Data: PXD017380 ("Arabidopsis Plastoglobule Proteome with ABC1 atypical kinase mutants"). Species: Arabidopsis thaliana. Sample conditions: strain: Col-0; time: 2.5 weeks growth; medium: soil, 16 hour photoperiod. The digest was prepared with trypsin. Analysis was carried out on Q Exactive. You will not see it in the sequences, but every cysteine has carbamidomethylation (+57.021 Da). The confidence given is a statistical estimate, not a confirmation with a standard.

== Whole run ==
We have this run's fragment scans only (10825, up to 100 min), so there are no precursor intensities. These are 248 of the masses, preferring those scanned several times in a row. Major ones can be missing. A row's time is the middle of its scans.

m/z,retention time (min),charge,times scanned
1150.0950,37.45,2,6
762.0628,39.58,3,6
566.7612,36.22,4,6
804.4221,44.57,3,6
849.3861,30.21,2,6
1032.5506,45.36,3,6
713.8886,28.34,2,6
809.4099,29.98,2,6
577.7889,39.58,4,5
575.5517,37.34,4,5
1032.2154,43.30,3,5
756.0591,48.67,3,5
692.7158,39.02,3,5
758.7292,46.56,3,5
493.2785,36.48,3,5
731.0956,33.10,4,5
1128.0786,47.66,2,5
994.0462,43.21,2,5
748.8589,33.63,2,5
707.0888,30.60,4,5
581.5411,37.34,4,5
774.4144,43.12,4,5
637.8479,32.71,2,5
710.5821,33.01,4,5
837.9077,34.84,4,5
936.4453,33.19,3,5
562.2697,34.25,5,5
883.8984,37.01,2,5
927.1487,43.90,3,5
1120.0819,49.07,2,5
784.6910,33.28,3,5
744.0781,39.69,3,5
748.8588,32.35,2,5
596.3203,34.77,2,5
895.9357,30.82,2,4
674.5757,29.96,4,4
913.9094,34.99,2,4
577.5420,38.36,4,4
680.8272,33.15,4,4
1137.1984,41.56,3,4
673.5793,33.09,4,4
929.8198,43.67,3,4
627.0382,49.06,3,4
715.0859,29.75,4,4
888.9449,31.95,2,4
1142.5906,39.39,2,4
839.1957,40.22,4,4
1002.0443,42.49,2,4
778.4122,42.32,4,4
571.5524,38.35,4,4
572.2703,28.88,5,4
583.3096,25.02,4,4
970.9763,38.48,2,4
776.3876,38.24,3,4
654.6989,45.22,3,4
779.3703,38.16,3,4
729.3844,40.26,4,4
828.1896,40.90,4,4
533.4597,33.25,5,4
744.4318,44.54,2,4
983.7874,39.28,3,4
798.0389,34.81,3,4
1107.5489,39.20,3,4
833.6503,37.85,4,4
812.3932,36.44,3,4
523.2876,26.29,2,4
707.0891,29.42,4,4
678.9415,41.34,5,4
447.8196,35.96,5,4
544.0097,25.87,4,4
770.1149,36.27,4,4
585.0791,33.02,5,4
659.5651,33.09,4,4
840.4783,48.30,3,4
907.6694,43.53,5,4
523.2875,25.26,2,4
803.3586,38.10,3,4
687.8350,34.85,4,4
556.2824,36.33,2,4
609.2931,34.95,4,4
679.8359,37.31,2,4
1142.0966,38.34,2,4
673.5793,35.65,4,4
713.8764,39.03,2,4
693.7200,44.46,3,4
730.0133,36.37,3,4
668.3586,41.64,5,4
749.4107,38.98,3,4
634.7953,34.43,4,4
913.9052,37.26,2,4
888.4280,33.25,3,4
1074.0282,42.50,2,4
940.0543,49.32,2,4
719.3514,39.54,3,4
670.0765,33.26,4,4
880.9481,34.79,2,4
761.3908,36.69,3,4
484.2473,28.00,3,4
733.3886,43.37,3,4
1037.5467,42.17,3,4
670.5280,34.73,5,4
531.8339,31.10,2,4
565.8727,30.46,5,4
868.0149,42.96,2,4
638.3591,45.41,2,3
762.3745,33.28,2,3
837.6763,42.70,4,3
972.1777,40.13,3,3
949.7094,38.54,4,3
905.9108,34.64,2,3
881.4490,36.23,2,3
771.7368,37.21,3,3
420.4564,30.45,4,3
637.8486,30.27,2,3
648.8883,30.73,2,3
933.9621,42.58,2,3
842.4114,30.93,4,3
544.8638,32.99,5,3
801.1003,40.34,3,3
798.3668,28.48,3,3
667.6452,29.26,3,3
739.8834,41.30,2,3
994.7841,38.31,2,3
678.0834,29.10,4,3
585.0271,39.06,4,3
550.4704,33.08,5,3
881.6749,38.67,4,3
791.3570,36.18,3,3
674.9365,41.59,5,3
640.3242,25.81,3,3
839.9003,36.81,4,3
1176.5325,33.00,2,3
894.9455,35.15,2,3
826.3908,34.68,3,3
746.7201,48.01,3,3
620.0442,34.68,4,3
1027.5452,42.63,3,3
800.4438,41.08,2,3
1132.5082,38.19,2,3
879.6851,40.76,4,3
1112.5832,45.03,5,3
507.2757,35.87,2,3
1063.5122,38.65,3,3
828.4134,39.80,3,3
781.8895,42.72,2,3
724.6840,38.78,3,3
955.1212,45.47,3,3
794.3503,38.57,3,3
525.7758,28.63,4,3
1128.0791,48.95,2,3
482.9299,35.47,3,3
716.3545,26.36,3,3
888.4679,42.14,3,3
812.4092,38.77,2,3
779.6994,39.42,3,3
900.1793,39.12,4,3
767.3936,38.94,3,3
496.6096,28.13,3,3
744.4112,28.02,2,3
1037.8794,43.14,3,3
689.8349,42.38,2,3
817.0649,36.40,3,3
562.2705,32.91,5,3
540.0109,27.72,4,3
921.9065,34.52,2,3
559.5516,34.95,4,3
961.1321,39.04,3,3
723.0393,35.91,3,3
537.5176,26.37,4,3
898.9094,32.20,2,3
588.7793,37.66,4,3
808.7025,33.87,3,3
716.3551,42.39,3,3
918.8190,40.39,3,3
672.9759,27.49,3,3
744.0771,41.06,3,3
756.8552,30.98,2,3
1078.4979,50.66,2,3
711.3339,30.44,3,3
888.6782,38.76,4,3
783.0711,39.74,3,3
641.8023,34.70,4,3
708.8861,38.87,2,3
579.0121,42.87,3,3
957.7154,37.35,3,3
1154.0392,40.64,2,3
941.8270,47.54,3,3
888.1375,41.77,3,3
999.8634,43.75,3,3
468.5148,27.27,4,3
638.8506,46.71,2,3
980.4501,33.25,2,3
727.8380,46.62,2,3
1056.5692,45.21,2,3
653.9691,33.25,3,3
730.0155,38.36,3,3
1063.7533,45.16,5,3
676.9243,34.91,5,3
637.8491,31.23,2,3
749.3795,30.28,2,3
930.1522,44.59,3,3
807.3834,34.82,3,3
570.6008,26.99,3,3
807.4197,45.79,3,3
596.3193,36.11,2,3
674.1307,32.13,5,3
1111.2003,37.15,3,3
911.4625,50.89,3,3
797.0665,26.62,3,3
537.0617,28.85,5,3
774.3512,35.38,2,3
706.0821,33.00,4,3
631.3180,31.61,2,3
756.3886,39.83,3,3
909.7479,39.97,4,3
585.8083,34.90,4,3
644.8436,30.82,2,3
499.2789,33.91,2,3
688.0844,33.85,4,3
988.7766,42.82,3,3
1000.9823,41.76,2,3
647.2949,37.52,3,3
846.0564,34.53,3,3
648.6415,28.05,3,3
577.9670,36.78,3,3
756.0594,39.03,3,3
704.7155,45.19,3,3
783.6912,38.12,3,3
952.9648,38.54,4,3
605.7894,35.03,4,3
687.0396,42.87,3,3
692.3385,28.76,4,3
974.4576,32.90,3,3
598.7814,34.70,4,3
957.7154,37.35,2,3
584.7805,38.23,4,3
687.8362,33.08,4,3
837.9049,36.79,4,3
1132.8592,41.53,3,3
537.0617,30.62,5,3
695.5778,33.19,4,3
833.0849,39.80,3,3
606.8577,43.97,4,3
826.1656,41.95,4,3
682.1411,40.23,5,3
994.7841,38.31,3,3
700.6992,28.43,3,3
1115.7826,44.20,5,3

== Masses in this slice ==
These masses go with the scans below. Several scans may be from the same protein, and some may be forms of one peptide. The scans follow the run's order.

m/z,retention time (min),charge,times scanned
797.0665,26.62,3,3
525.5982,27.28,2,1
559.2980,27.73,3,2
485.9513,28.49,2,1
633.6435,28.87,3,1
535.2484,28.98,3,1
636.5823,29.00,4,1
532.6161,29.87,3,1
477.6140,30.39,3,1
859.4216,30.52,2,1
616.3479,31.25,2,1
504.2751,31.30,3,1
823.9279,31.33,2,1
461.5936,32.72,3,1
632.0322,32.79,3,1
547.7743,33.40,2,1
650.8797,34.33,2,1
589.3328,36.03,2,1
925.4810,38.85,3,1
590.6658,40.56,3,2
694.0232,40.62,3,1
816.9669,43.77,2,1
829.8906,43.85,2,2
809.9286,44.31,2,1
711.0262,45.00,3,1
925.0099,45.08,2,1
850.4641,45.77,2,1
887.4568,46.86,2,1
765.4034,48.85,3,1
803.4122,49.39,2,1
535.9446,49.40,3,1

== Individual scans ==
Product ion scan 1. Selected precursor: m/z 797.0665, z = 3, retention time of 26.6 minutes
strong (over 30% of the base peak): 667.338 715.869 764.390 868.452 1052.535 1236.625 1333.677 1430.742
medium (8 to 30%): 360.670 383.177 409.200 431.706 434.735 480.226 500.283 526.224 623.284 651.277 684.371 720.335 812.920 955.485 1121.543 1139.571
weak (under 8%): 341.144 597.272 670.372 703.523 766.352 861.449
Peak labels:
341.144 int PQD
434.735 y9^2+
500.283 y5
526.224 int PQDNA
597.272 b6
623.284 int PQDNAP
651.277 b7-NH3
667.338 y14^2+
684.371 y7
715.869 y15^2+
764.390 y16^2+
812.920 y17^2+
861.449 y18^2+
868.452 y9
955.485 y10
1052.535 y11
1139.571 y12
1236.625 y13
1333.677 y14
1430.742 y15
ID: AAPQDNAPPPPPPSPSPSPSPQGAK [0.99]

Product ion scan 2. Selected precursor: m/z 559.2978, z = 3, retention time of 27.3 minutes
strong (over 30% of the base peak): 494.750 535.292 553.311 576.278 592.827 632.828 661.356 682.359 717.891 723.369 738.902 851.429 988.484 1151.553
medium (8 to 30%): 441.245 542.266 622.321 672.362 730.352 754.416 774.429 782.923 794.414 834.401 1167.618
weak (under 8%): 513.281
Peak labels:
494.750 y8^2+
513.281 int VIYH
535.292 y4
576.278 y9^2+
622.321 y5
632.828 y10^2+
682.359 y11^2+
723.369 y6
738.902 y12^2+
794.414 y13-NH3^2+
834.401 y7-NH3
851.429 y7
988.484 y8
1151.553 y9
ID: AQIVIYHQTSPQYK [0.99]

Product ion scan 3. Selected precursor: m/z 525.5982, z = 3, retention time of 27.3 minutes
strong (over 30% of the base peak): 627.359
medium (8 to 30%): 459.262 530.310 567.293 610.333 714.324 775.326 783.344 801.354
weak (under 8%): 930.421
Peak labels:
459.262 y4
530.310 y5
567.293 b6
610.333 y6-NH3
627.359 y6
714.324 b7
783.344 b8-H2O
801.354 b8
930.421 b9-H2O
ID: SAASHIM(+15.99)SFPAAVNR [0.90]

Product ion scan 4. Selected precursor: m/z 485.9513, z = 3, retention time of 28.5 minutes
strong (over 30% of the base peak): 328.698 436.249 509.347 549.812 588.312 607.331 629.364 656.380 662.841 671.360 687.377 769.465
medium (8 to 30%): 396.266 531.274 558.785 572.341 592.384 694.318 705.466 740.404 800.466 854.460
Peak labels:
328.698 b6^2+
396.266 b4
509.347 b5
588.312 y7
592.384 b6-CH4SO
607.331 y13-NH3^2+
656.380 b6
687.377 y8
705.466 b7-CH4SO
769.465 b7
800.466 y9
ID: KPAVIM(+15.99)IVGVNGGGK [0.90]

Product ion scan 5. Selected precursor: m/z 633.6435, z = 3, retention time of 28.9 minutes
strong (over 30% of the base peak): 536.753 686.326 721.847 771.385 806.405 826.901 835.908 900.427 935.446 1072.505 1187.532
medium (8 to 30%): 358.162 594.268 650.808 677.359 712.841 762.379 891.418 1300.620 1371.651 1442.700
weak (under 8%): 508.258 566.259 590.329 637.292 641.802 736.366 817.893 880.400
Peak labels:
358.162 b3
536.753 y9^2+
590.329 y5
594.268 y10^2+
641.802 y11-H2O^2+
650.808 y11^2+
677.359 y6
686.326 y12^2+
712.841 y13-H2O^2+
721.847 y13^2+
762.379 y14-H2O^2+
771.385 y14^2+
806.405 y7
826.901 y15-H2O^2+
835.908 y15^2+
891.418 y16-H2O^2+
900.427 y16^2+
935.446 y8
1072.505 y9
1187.532 y10
1300.620 y11
1371.651 y12
1442.700 y13
ID: VEEVAALDHEESSSLQR [0.99]

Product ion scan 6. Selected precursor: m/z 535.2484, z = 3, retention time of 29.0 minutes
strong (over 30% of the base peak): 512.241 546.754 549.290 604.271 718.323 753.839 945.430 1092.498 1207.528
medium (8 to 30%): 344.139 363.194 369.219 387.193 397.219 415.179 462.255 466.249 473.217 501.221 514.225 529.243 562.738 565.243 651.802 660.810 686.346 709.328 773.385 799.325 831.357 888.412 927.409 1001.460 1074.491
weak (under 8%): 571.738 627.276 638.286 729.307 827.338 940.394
Peak labels:
363.194 y3
387.193 y7^2+
462.255 y4
473.217 y9^2+
512.241 b5
529.243 precursor-H2O^3+
546.754 y10^2+
549.290 y5
562.738 b11-H2O^2+
571.738 b11^2+
604.271 y11^2+
651.802 y12-H2O^2+
660.810 y12^2+
686.346 y6
709.328 y13-H2O^2+
718.323 y13^2+
729.307 b14^2+
753.839 y14^2+
773.385 y7
831.357 b8
888.412 y8
927.409 y9-H2O
945.430 y9
1074.491 y10-H2O
1092.498 y10
1207.528 y11
ID: PADLDFGDSHSVTDK [0.99]

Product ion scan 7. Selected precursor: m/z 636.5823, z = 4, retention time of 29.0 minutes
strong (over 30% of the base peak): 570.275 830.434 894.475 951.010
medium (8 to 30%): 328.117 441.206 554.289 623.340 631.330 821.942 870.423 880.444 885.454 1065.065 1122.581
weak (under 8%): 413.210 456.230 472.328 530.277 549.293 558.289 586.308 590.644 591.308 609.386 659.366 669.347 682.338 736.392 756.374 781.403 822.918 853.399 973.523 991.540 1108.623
Peak labels:
328.117 int PDD
456.230 y4
570.275 y5
669.347 y6
682.338 int PDDIIQ
756.374 b7
830.434 y15^2+
853.399 y8-NH3
870.423 y8
885.454 b16-H2O^2+
894.475 b16^2+
951.010 y17^2+
1065.065 y19^2+
1122.581 y20^2+
ID: TTPDDIIQPTRPQPLNSVNSGHR [0.90]

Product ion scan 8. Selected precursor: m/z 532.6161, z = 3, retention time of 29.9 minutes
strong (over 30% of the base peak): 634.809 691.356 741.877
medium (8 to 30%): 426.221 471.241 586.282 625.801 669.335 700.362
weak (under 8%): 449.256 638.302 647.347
Peak labels:
426.221 y3
471.241 y7^2+
586.282 y9^2+
625.801 y10-H2O^2+
634.809 y10^2+
638.302 y5
691.356 y11^2+
741.877 y12^2+
ID: ITIPTEFRPDNHR [0.99]

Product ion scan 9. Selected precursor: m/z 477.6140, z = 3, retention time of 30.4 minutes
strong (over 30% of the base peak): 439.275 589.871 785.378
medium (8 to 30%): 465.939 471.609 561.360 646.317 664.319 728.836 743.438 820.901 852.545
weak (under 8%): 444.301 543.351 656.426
Peak labels:
444.301 y4
471.609 precursor-H2O^3+
561.360 y10^2+
589.871 y11^2+
852.545 y8
ID: DHGIRPPTILGVR [0.90]

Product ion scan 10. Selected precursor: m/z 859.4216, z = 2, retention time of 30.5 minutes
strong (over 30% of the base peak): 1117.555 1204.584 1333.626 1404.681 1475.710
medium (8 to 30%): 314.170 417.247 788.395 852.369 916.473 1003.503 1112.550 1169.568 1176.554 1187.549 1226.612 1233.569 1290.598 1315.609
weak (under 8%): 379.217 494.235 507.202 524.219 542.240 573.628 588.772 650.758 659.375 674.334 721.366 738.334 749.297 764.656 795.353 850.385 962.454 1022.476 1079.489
Peak labels:
314.170 b3
417.247 y3
659.375 y5
916.473 y7
1003.503 y8
1117.555 y9
1187.549 y10-NH3
1204.584 y10
1315.609 y11-H2O
1333.626 y11
1404.681 y12
1475.710 y13
ID: EIAAESNSQEEILER [0.99]
Likely also present: GGQGGAGGPGGLGGPM(+15.99)DFGR (2+), giving y4 494.235, y7 795.353, y8 852.369, y10 1022.476, y12 1176.554, y13 1233.569, y14 1290.598

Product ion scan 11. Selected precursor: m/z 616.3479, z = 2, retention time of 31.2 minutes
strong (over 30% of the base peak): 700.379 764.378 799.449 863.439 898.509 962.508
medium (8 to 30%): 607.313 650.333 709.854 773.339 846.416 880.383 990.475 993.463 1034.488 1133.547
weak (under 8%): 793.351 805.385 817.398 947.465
Peak labels:
650.333 y5
700.379 y6-CH4SO
764.378 y6
846.416 y7-NH3
863.439 y7
898.509 y8-CH4SO
962.508 y8
ID: GVLVVNTNLM(+15.99)R [0.90]

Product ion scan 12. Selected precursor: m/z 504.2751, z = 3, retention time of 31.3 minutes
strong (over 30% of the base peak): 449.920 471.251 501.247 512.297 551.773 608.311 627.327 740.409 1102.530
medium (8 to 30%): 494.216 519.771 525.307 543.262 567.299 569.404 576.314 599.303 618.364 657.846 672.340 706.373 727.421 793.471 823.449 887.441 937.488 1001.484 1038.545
Peak labels:
471.251 y12^3+
501.247 y8^2+
512.297 y4
519.771 y9-CH4SO^2+
525.307 int PVLTN
543.262 y9-NH3^2+
551.773 y9^2+
576.314 y10-CH4SO^2+
599.303 y10-H2O^2+
608.311 y10^2+
627.327 y5
657.846 y11^2+
672.340 int PVLTNM(+15.99)
706.373 y12^2+
740.409 y6
823.449 y7-CH4SO
887.441 y7
937.488 y8-CH4SO
1001.484 y8
1102.530 y9
ID: VPVLTNM(+15.99)LDSHLR [0.99]

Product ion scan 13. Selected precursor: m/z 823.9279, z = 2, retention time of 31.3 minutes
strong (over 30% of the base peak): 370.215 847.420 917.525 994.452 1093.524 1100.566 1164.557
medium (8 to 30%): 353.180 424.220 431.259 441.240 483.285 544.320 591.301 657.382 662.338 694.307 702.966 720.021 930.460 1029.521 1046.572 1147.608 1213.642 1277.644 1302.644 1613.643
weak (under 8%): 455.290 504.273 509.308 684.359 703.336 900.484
Peak labels:
353.180 b4-NH3
370.215 b4
504.273 y4
591.301 y5
662.338 y6
847.420 y8
930.460 y9-CH4SO
994.452 y9
1029.521 y10-CH4SO
1093.524 y10
1100.566 y11-CH4SO
1164.557 y11
1213.642 y12-CH4SO
1277.644 y12
ID: IANALAVM(+15.99)GQASLEDK [0.99]

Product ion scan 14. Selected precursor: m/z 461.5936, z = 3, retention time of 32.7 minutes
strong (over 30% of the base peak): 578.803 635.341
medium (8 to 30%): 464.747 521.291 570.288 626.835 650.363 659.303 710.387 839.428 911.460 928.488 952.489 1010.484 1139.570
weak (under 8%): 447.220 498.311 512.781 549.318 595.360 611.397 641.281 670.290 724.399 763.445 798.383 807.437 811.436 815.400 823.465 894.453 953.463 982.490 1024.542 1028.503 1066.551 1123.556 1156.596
Peak labels:
447.220 y4
464.747 y8^2+
512.781 y9-NH3^2+
521.291 y9^2+
570.288 y10-NH3^2+
578.803 y10^2+
626.835 y11-NH3^2+
635.341 y11^2+
659.303 y6
798.383 y7-NH3
815.400 y7
911.460 y8-NH3
928.488 y8
1024.542 y9-NH3
1139.570 y10-NH3
1156.596 y10
ID: ILDLLRPDENGK [0.99]

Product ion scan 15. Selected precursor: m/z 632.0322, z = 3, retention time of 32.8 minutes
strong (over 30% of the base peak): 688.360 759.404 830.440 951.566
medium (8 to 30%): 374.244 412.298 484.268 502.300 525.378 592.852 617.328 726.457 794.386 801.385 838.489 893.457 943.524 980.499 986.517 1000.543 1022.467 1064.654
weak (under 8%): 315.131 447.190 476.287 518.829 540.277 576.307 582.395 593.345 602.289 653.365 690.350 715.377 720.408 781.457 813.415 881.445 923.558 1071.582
Peak labels:
315.131 int ADQ
374.244 y3
412.298 b4
476.287 b11^2+
502.300 y4
525.378 b5
576.307 y12-NH3^2+
582.395 b6
617.328 y5
688.360 y6
726.457 b8
759.404 y7
813.415 y8-NH3
830.440 y8
943.524 y9
951.566 b11
1000.543 y10
1064.654 b12
1071.582 y11
ID: KVAIIGSGPAGLAAADQLNK [0.99]

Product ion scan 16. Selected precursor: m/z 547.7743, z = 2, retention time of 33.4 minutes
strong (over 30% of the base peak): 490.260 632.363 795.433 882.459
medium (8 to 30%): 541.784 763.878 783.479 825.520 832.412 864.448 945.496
Peak labels:
490.260 y9^2+
632.363 y6
795.433 y7
864.448 y8-H2O
882.459 y8
ID: DPSYSLDGLK [0.90]

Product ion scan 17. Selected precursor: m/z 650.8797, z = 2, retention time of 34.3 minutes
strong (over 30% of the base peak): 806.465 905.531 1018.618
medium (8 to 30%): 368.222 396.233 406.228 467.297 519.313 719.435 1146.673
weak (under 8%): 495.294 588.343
Peak labels:
406.228 y4
467.297 a5
495.294 b5
519.313 y5
719.435 y7
806.465 y8
905.531 y9
1018.618 y10
1146.673 y11
ID: GPQIVSSIISTAK [0.99]

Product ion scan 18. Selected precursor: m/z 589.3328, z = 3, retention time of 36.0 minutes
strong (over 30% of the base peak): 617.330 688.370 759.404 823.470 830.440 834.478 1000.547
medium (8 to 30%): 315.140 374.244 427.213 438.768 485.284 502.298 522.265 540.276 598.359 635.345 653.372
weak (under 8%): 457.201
Against scan 15, this peptide measures about 128.10 Da lighter. Shared peaks include that scan's y3, y4, y5, y6, y7, y8 and y10. Shifted by that mass: that scan's b8 to 598.359 (b7 here), b11 to 823.470 (b10 here).
Peak labels:
374.244 y3
502.298 y4
598.359 b7
617.330 y5
688.370 y6
759.404 y7
823.470 b10
830.440 y8
1000.547 y10
ID: VAIIGSGPAGLAAADQLNK [0.99]

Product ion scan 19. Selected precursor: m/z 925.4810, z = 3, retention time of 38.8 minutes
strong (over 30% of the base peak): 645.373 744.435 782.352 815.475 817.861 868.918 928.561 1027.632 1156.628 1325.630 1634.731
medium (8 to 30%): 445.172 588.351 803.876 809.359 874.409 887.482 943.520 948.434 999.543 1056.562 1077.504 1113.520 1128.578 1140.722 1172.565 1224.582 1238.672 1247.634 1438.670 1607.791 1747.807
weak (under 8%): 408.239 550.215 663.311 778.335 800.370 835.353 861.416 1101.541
Peak labels:
408.239 y8^2+
445.172 b4-H2O
550.215 b5
588.351 y5
645.373 y6
663.311 b6
744.435 y7
778.335 b7
782.352 b14^2+
809.359 b15-NH3^2+
815.475 y8
817.861 b15^2+
835.353 b8
874.409 b16^2+
928.561 y9
948.434 b9
1027.632 y10
1056.562 y20^2+
1140.722 y11
1156.628 y22^2+
1634.731 b15
1747.807 b16
ID: DPSYSLDGLKEENDAIVLAVGSTKPR [0.99]

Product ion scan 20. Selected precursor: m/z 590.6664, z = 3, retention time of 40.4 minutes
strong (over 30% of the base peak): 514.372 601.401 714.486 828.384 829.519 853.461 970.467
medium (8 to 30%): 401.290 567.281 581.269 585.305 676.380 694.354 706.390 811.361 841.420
Peak labels:
401.290 y3
514.372 y4
567.281 b5-H2O
585.305 b5
601.401 y5
714.486 y6
811.361 b7-NH3
828.384 b7
829.519 y7
ID: NNDKLENIDLSLLLR [0.99]

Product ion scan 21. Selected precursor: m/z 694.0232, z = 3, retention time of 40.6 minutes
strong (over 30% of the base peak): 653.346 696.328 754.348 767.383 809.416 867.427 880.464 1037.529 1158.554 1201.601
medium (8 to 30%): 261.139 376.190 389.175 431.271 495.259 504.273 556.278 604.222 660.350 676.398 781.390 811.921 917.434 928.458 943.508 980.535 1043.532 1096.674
Peak labels:
556.278 y5
653.346 y6
696.328 b7
767.383 y7
809.416 b8
880.464 y8
1037.529 b10
1043.532 y9
1158.554 y10
ID: GHLSVSDLLDYINPSHNAK [0.90]

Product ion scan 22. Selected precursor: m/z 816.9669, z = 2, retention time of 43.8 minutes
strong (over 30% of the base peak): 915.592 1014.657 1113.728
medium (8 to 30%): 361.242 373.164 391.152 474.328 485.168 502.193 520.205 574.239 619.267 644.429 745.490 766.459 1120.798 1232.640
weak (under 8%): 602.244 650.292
Peak labels:
361.242 y3
474.328 y4
502.193 b4-H2O
520.205 b4
602.244 b5-NH3
619.267 b5
644.429 y6
745.490 y7
915.592 y9
1014.657 y10
1113.728 y11
ID: EFNEVVGITGLILTK [0.99]

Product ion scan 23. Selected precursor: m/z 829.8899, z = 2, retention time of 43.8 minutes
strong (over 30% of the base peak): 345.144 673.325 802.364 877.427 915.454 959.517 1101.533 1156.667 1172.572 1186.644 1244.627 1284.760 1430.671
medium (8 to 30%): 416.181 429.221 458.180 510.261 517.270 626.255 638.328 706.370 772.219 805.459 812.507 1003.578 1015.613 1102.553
Peak labels:
345.144 b3
416.181 b4
510.261 y4
673.325 y5
802.364 y6
915.454 y7
1101.533 y8
1172.572 y9
ID: TQDAAAWLEYFESK [0.99]

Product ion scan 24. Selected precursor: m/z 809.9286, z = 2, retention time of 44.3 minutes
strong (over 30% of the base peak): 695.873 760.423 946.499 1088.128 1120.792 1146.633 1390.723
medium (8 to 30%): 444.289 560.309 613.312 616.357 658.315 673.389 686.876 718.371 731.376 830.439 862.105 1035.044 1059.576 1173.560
Peak labels:
560.309 y5
673.389 y6
686.876 y12-H2O^2+
695.873 y12^2+
760.423 y7
946.499 y8
1059.576 y9
1146.633 y10
1390.723 y12
ID: VEPFSIWSIGNELK [0.99]

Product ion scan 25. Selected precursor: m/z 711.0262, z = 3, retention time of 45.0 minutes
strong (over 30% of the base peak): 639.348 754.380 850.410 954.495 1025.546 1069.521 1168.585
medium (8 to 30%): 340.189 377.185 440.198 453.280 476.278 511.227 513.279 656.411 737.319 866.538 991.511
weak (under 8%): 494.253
Peak labels:
340.189 int PEI
476.278 y4
511.227 b4
639.348 y5
737.319 b6
754.380 y6
850.410 b7
954.495 y8
1069.521 y9
1168.585 y10
ID: FYEAPEILVDSIDYTSLR [0.99]

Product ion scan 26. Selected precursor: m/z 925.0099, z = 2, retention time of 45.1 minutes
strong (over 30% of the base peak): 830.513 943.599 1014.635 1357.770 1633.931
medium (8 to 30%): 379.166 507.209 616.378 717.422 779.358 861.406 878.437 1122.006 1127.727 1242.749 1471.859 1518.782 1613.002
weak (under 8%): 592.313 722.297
Peak labels:
379.166 b3
507.209 int YLDD
616.378 y6
717.422 y7
722.297 b6
830.513 y8
943.599 y9
1014.635 y10
1127.727 y11
1242.749 y12
1357.770 y13
1633.931 y15
ID: SQYLDDIAILTGATVIR [0.99]

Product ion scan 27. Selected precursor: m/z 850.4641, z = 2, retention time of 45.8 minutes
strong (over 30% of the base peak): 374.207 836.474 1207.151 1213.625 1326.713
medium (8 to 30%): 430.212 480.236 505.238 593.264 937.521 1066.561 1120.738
Peak labels:
374.207 b3
430.212 int PGGFA
836.474 y8
937.521 y9
1066.561 y10
1213.625 y11
1326.713 y12
ID: M(+15.99)LILFETPGGFAIFK [0.90]

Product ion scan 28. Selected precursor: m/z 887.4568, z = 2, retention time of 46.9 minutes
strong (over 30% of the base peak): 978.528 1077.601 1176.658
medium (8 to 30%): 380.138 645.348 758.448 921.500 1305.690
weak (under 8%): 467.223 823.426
Peak labels:
645.348 y5
758.448 y6
921.500 y7
978.528 y8
1077.601 y9
1176.658 y10
1305.690 y11
ID: FASYEVVGYLVEELR [0.99]

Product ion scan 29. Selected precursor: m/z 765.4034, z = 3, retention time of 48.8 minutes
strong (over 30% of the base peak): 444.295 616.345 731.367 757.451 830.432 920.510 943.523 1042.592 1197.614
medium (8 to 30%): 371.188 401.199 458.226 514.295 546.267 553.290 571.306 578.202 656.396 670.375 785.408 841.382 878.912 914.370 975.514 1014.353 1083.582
Peak labels:
458.226 b4
553.290 b5-H2O
571.306 b5
656.396 y6
670.375 b6
757.451 y7
785.408 b7
920.510 y8
1083.582 y9
1197.614 y10
ID: SLQELVDLAQNYYTEVAIPK [0.90]

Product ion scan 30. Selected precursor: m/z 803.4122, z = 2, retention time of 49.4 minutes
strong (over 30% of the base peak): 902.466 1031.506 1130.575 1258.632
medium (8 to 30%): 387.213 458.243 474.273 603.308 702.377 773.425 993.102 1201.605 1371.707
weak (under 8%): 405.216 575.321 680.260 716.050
Peak labels:
387.213 y7^2+
405.216 b4
458.243 b5-H2O
474.273 y4
575.321 b6
603.308 y5
702.377 y6
773.425 y7
902.466 y8
1031.506 y9
1130.575 y10
1201.605 y11
1258.632 y12
1371.707 y13
ID: SFLGAVEEAVEEIGR [0.99]

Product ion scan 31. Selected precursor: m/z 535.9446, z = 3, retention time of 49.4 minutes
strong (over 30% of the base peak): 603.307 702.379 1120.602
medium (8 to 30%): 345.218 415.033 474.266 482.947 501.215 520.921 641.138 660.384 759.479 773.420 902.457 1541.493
The same neutral mass as scan 30, at another charge and at about the same time. The peaks in common include that scan's y4, y5, y6, y7 and y8.
Peak labels:
474.266 y4
603.307 y5
702.379 y6
773.420 y7
902.457 y8
ID: SFLGAVEEAVEEIGR [0.90]

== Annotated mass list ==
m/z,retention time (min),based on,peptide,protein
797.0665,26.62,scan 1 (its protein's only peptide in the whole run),AAPQDNAPPPPPPSPSPSPSPQGAK,DIT2-1 (rests on one peptide)
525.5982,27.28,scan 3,SAASHIM(+15.99)SFPAAVNR,GRV2
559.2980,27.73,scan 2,AQIVIYHQTSPQYK,Pleckstrin homology (PH) domain-containing protein (F4JNE2)
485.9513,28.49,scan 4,KPAVIM(+15.99)IVGVNGGGK,CPFTSY
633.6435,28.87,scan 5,VEEVAALDHEESSSLQR,PDP3
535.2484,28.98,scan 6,PADLDFGDSHSVTDK,Pleckstrin homology (PH) domain-containing protein (F4JNE2)
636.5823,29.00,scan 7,TTPDDIIQPTRPQPLNSVNSGHR,Pleckstrin homology (PH) domain-containing protein (F4JNE2)
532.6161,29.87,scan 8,ITIPTEFRPDNHR,Pleckstrin homology (PH) domain-containing protein (F4JNE2)
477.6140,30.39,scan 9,DHGIRPPTILGVR,CALS9
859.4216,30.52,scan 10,EIAAESNSQEEILER,CALS9
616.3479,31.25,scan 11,GVLVVNTNLM(+15.99)R,Pleckstrin homology (PH) domain-containing protein (F4JNE2)
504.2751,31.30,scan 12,VPVLTNM(+15.99)LDSHLR,Pleckstrin homology (PH) domain-containing protein (F4JNE2)
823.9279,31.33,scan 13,IANALAVM(+15.99)GQASLEDK,SAC9
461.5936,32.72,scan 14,ILDLLRPDENGK,SAP130A
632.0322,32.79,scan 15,KVAIIGSGPAGLAAADQLNK,GLT1
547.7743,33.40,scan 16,DPSYSLDGLK,GLT1
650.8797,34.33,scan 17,GPQIVSSIISTAK,CHLH
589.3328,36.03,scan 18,VAIIGSGPAGLAAADQLNK,GLT1
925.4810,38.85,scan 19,DPSYSLDGLKEENDAIVLAVGSTKPR,GLT1
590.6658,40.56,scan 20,NNDKLENIDLSLLLR,GLT1
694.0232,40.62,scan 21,GHLSVSDLLDYINPSHNAK,REC1
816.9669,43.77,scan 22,EFNEVVGITGLILTK,CPFTSY
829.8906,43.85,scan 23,TQDAAAWLEYFESK,REC1 (or a close relative)
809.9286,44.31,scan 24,VEPFSIWSIGNELK,Pleckstrin homology (PH) domain-containing protein (F4JNE2)
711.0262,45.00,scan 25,FYEAPEILVDSIDYTSLR,Pleckstrin homology (PH) domain-containing protein (F4JNE2)
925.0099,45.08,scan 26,SQYLDDIAILTGATVIR,CPN60B1 (or a close relative)
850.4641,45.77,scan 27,M(+15.99)LILFETPGGFAIFK,NOP5-1
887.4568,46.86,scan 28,FASYEVVGYLVEELR,CHLH
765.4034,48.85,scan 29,SLQELVDLAQNYYTEVAIPK,REC1
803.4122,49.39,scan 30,SFLGAVEEAVEEIGR,PDP3
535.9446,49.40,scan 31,SFLGAVEEAVEEIGR,PDP3

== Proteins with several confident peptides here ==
- Scans 2, 6, 7, 8, 11, 12, 24 and 25: 8 peptides of Pleckstrin homology (PH) domain-containing protein (DL4605C, F4JNE2). These scans cover residues 648-660, 1061-1078, 1113-1126, 1638-1652, 2039-2049, 2193-2215, 2357-2370 and 2589-2601 of its 4219 residues.
- Scans 4 and 22: 2 peptides of Cell division protein FtsY homolog, chloroplastic (CPFTSY, O80842). These scans cover residues 163-177 and 305-319 of its 366 residues.
- Scans 5, 30 and 31: 2 peptides of PWWP domain-containing protein 3 (PDP3, Q9FNE4). These scans cover residues 200-214 and 346-362 of its 1008 residues.
- Scans 9 and 10: 2 peptides of Callose synthase 9 (CALS9, Q9SFU6). These scans cover residues 853-867 and 1309-1321 of its 1890 residues.
- Scans 15, 16, 18, 19 and 20: 5 peptides of Glutamate synthase 1 [NADH], chloroplastic (GLT1, Q9LV03). These scans cover residues 1339-1353, 1847-1866 and 1922-1947 of its 2208 residues.
- Scans 17 and 28: 2 peptides of Magnesium-chelatase subunit ChlH, chloroplastic (CHLH, Q9FNB0). These scans cover residues 106-120 and 755-767 of its 1381 residues.
- Scans 21, 23 and 29: 3 peptides of Protein REDUCED CHLOROPLAST COVERAGE 1 (REC1, F4HS99). These scans cover residues 669-688, 1089-1102 and 1125-1143 of its 1797 residues. 1 of the peptides could also come from a close relative.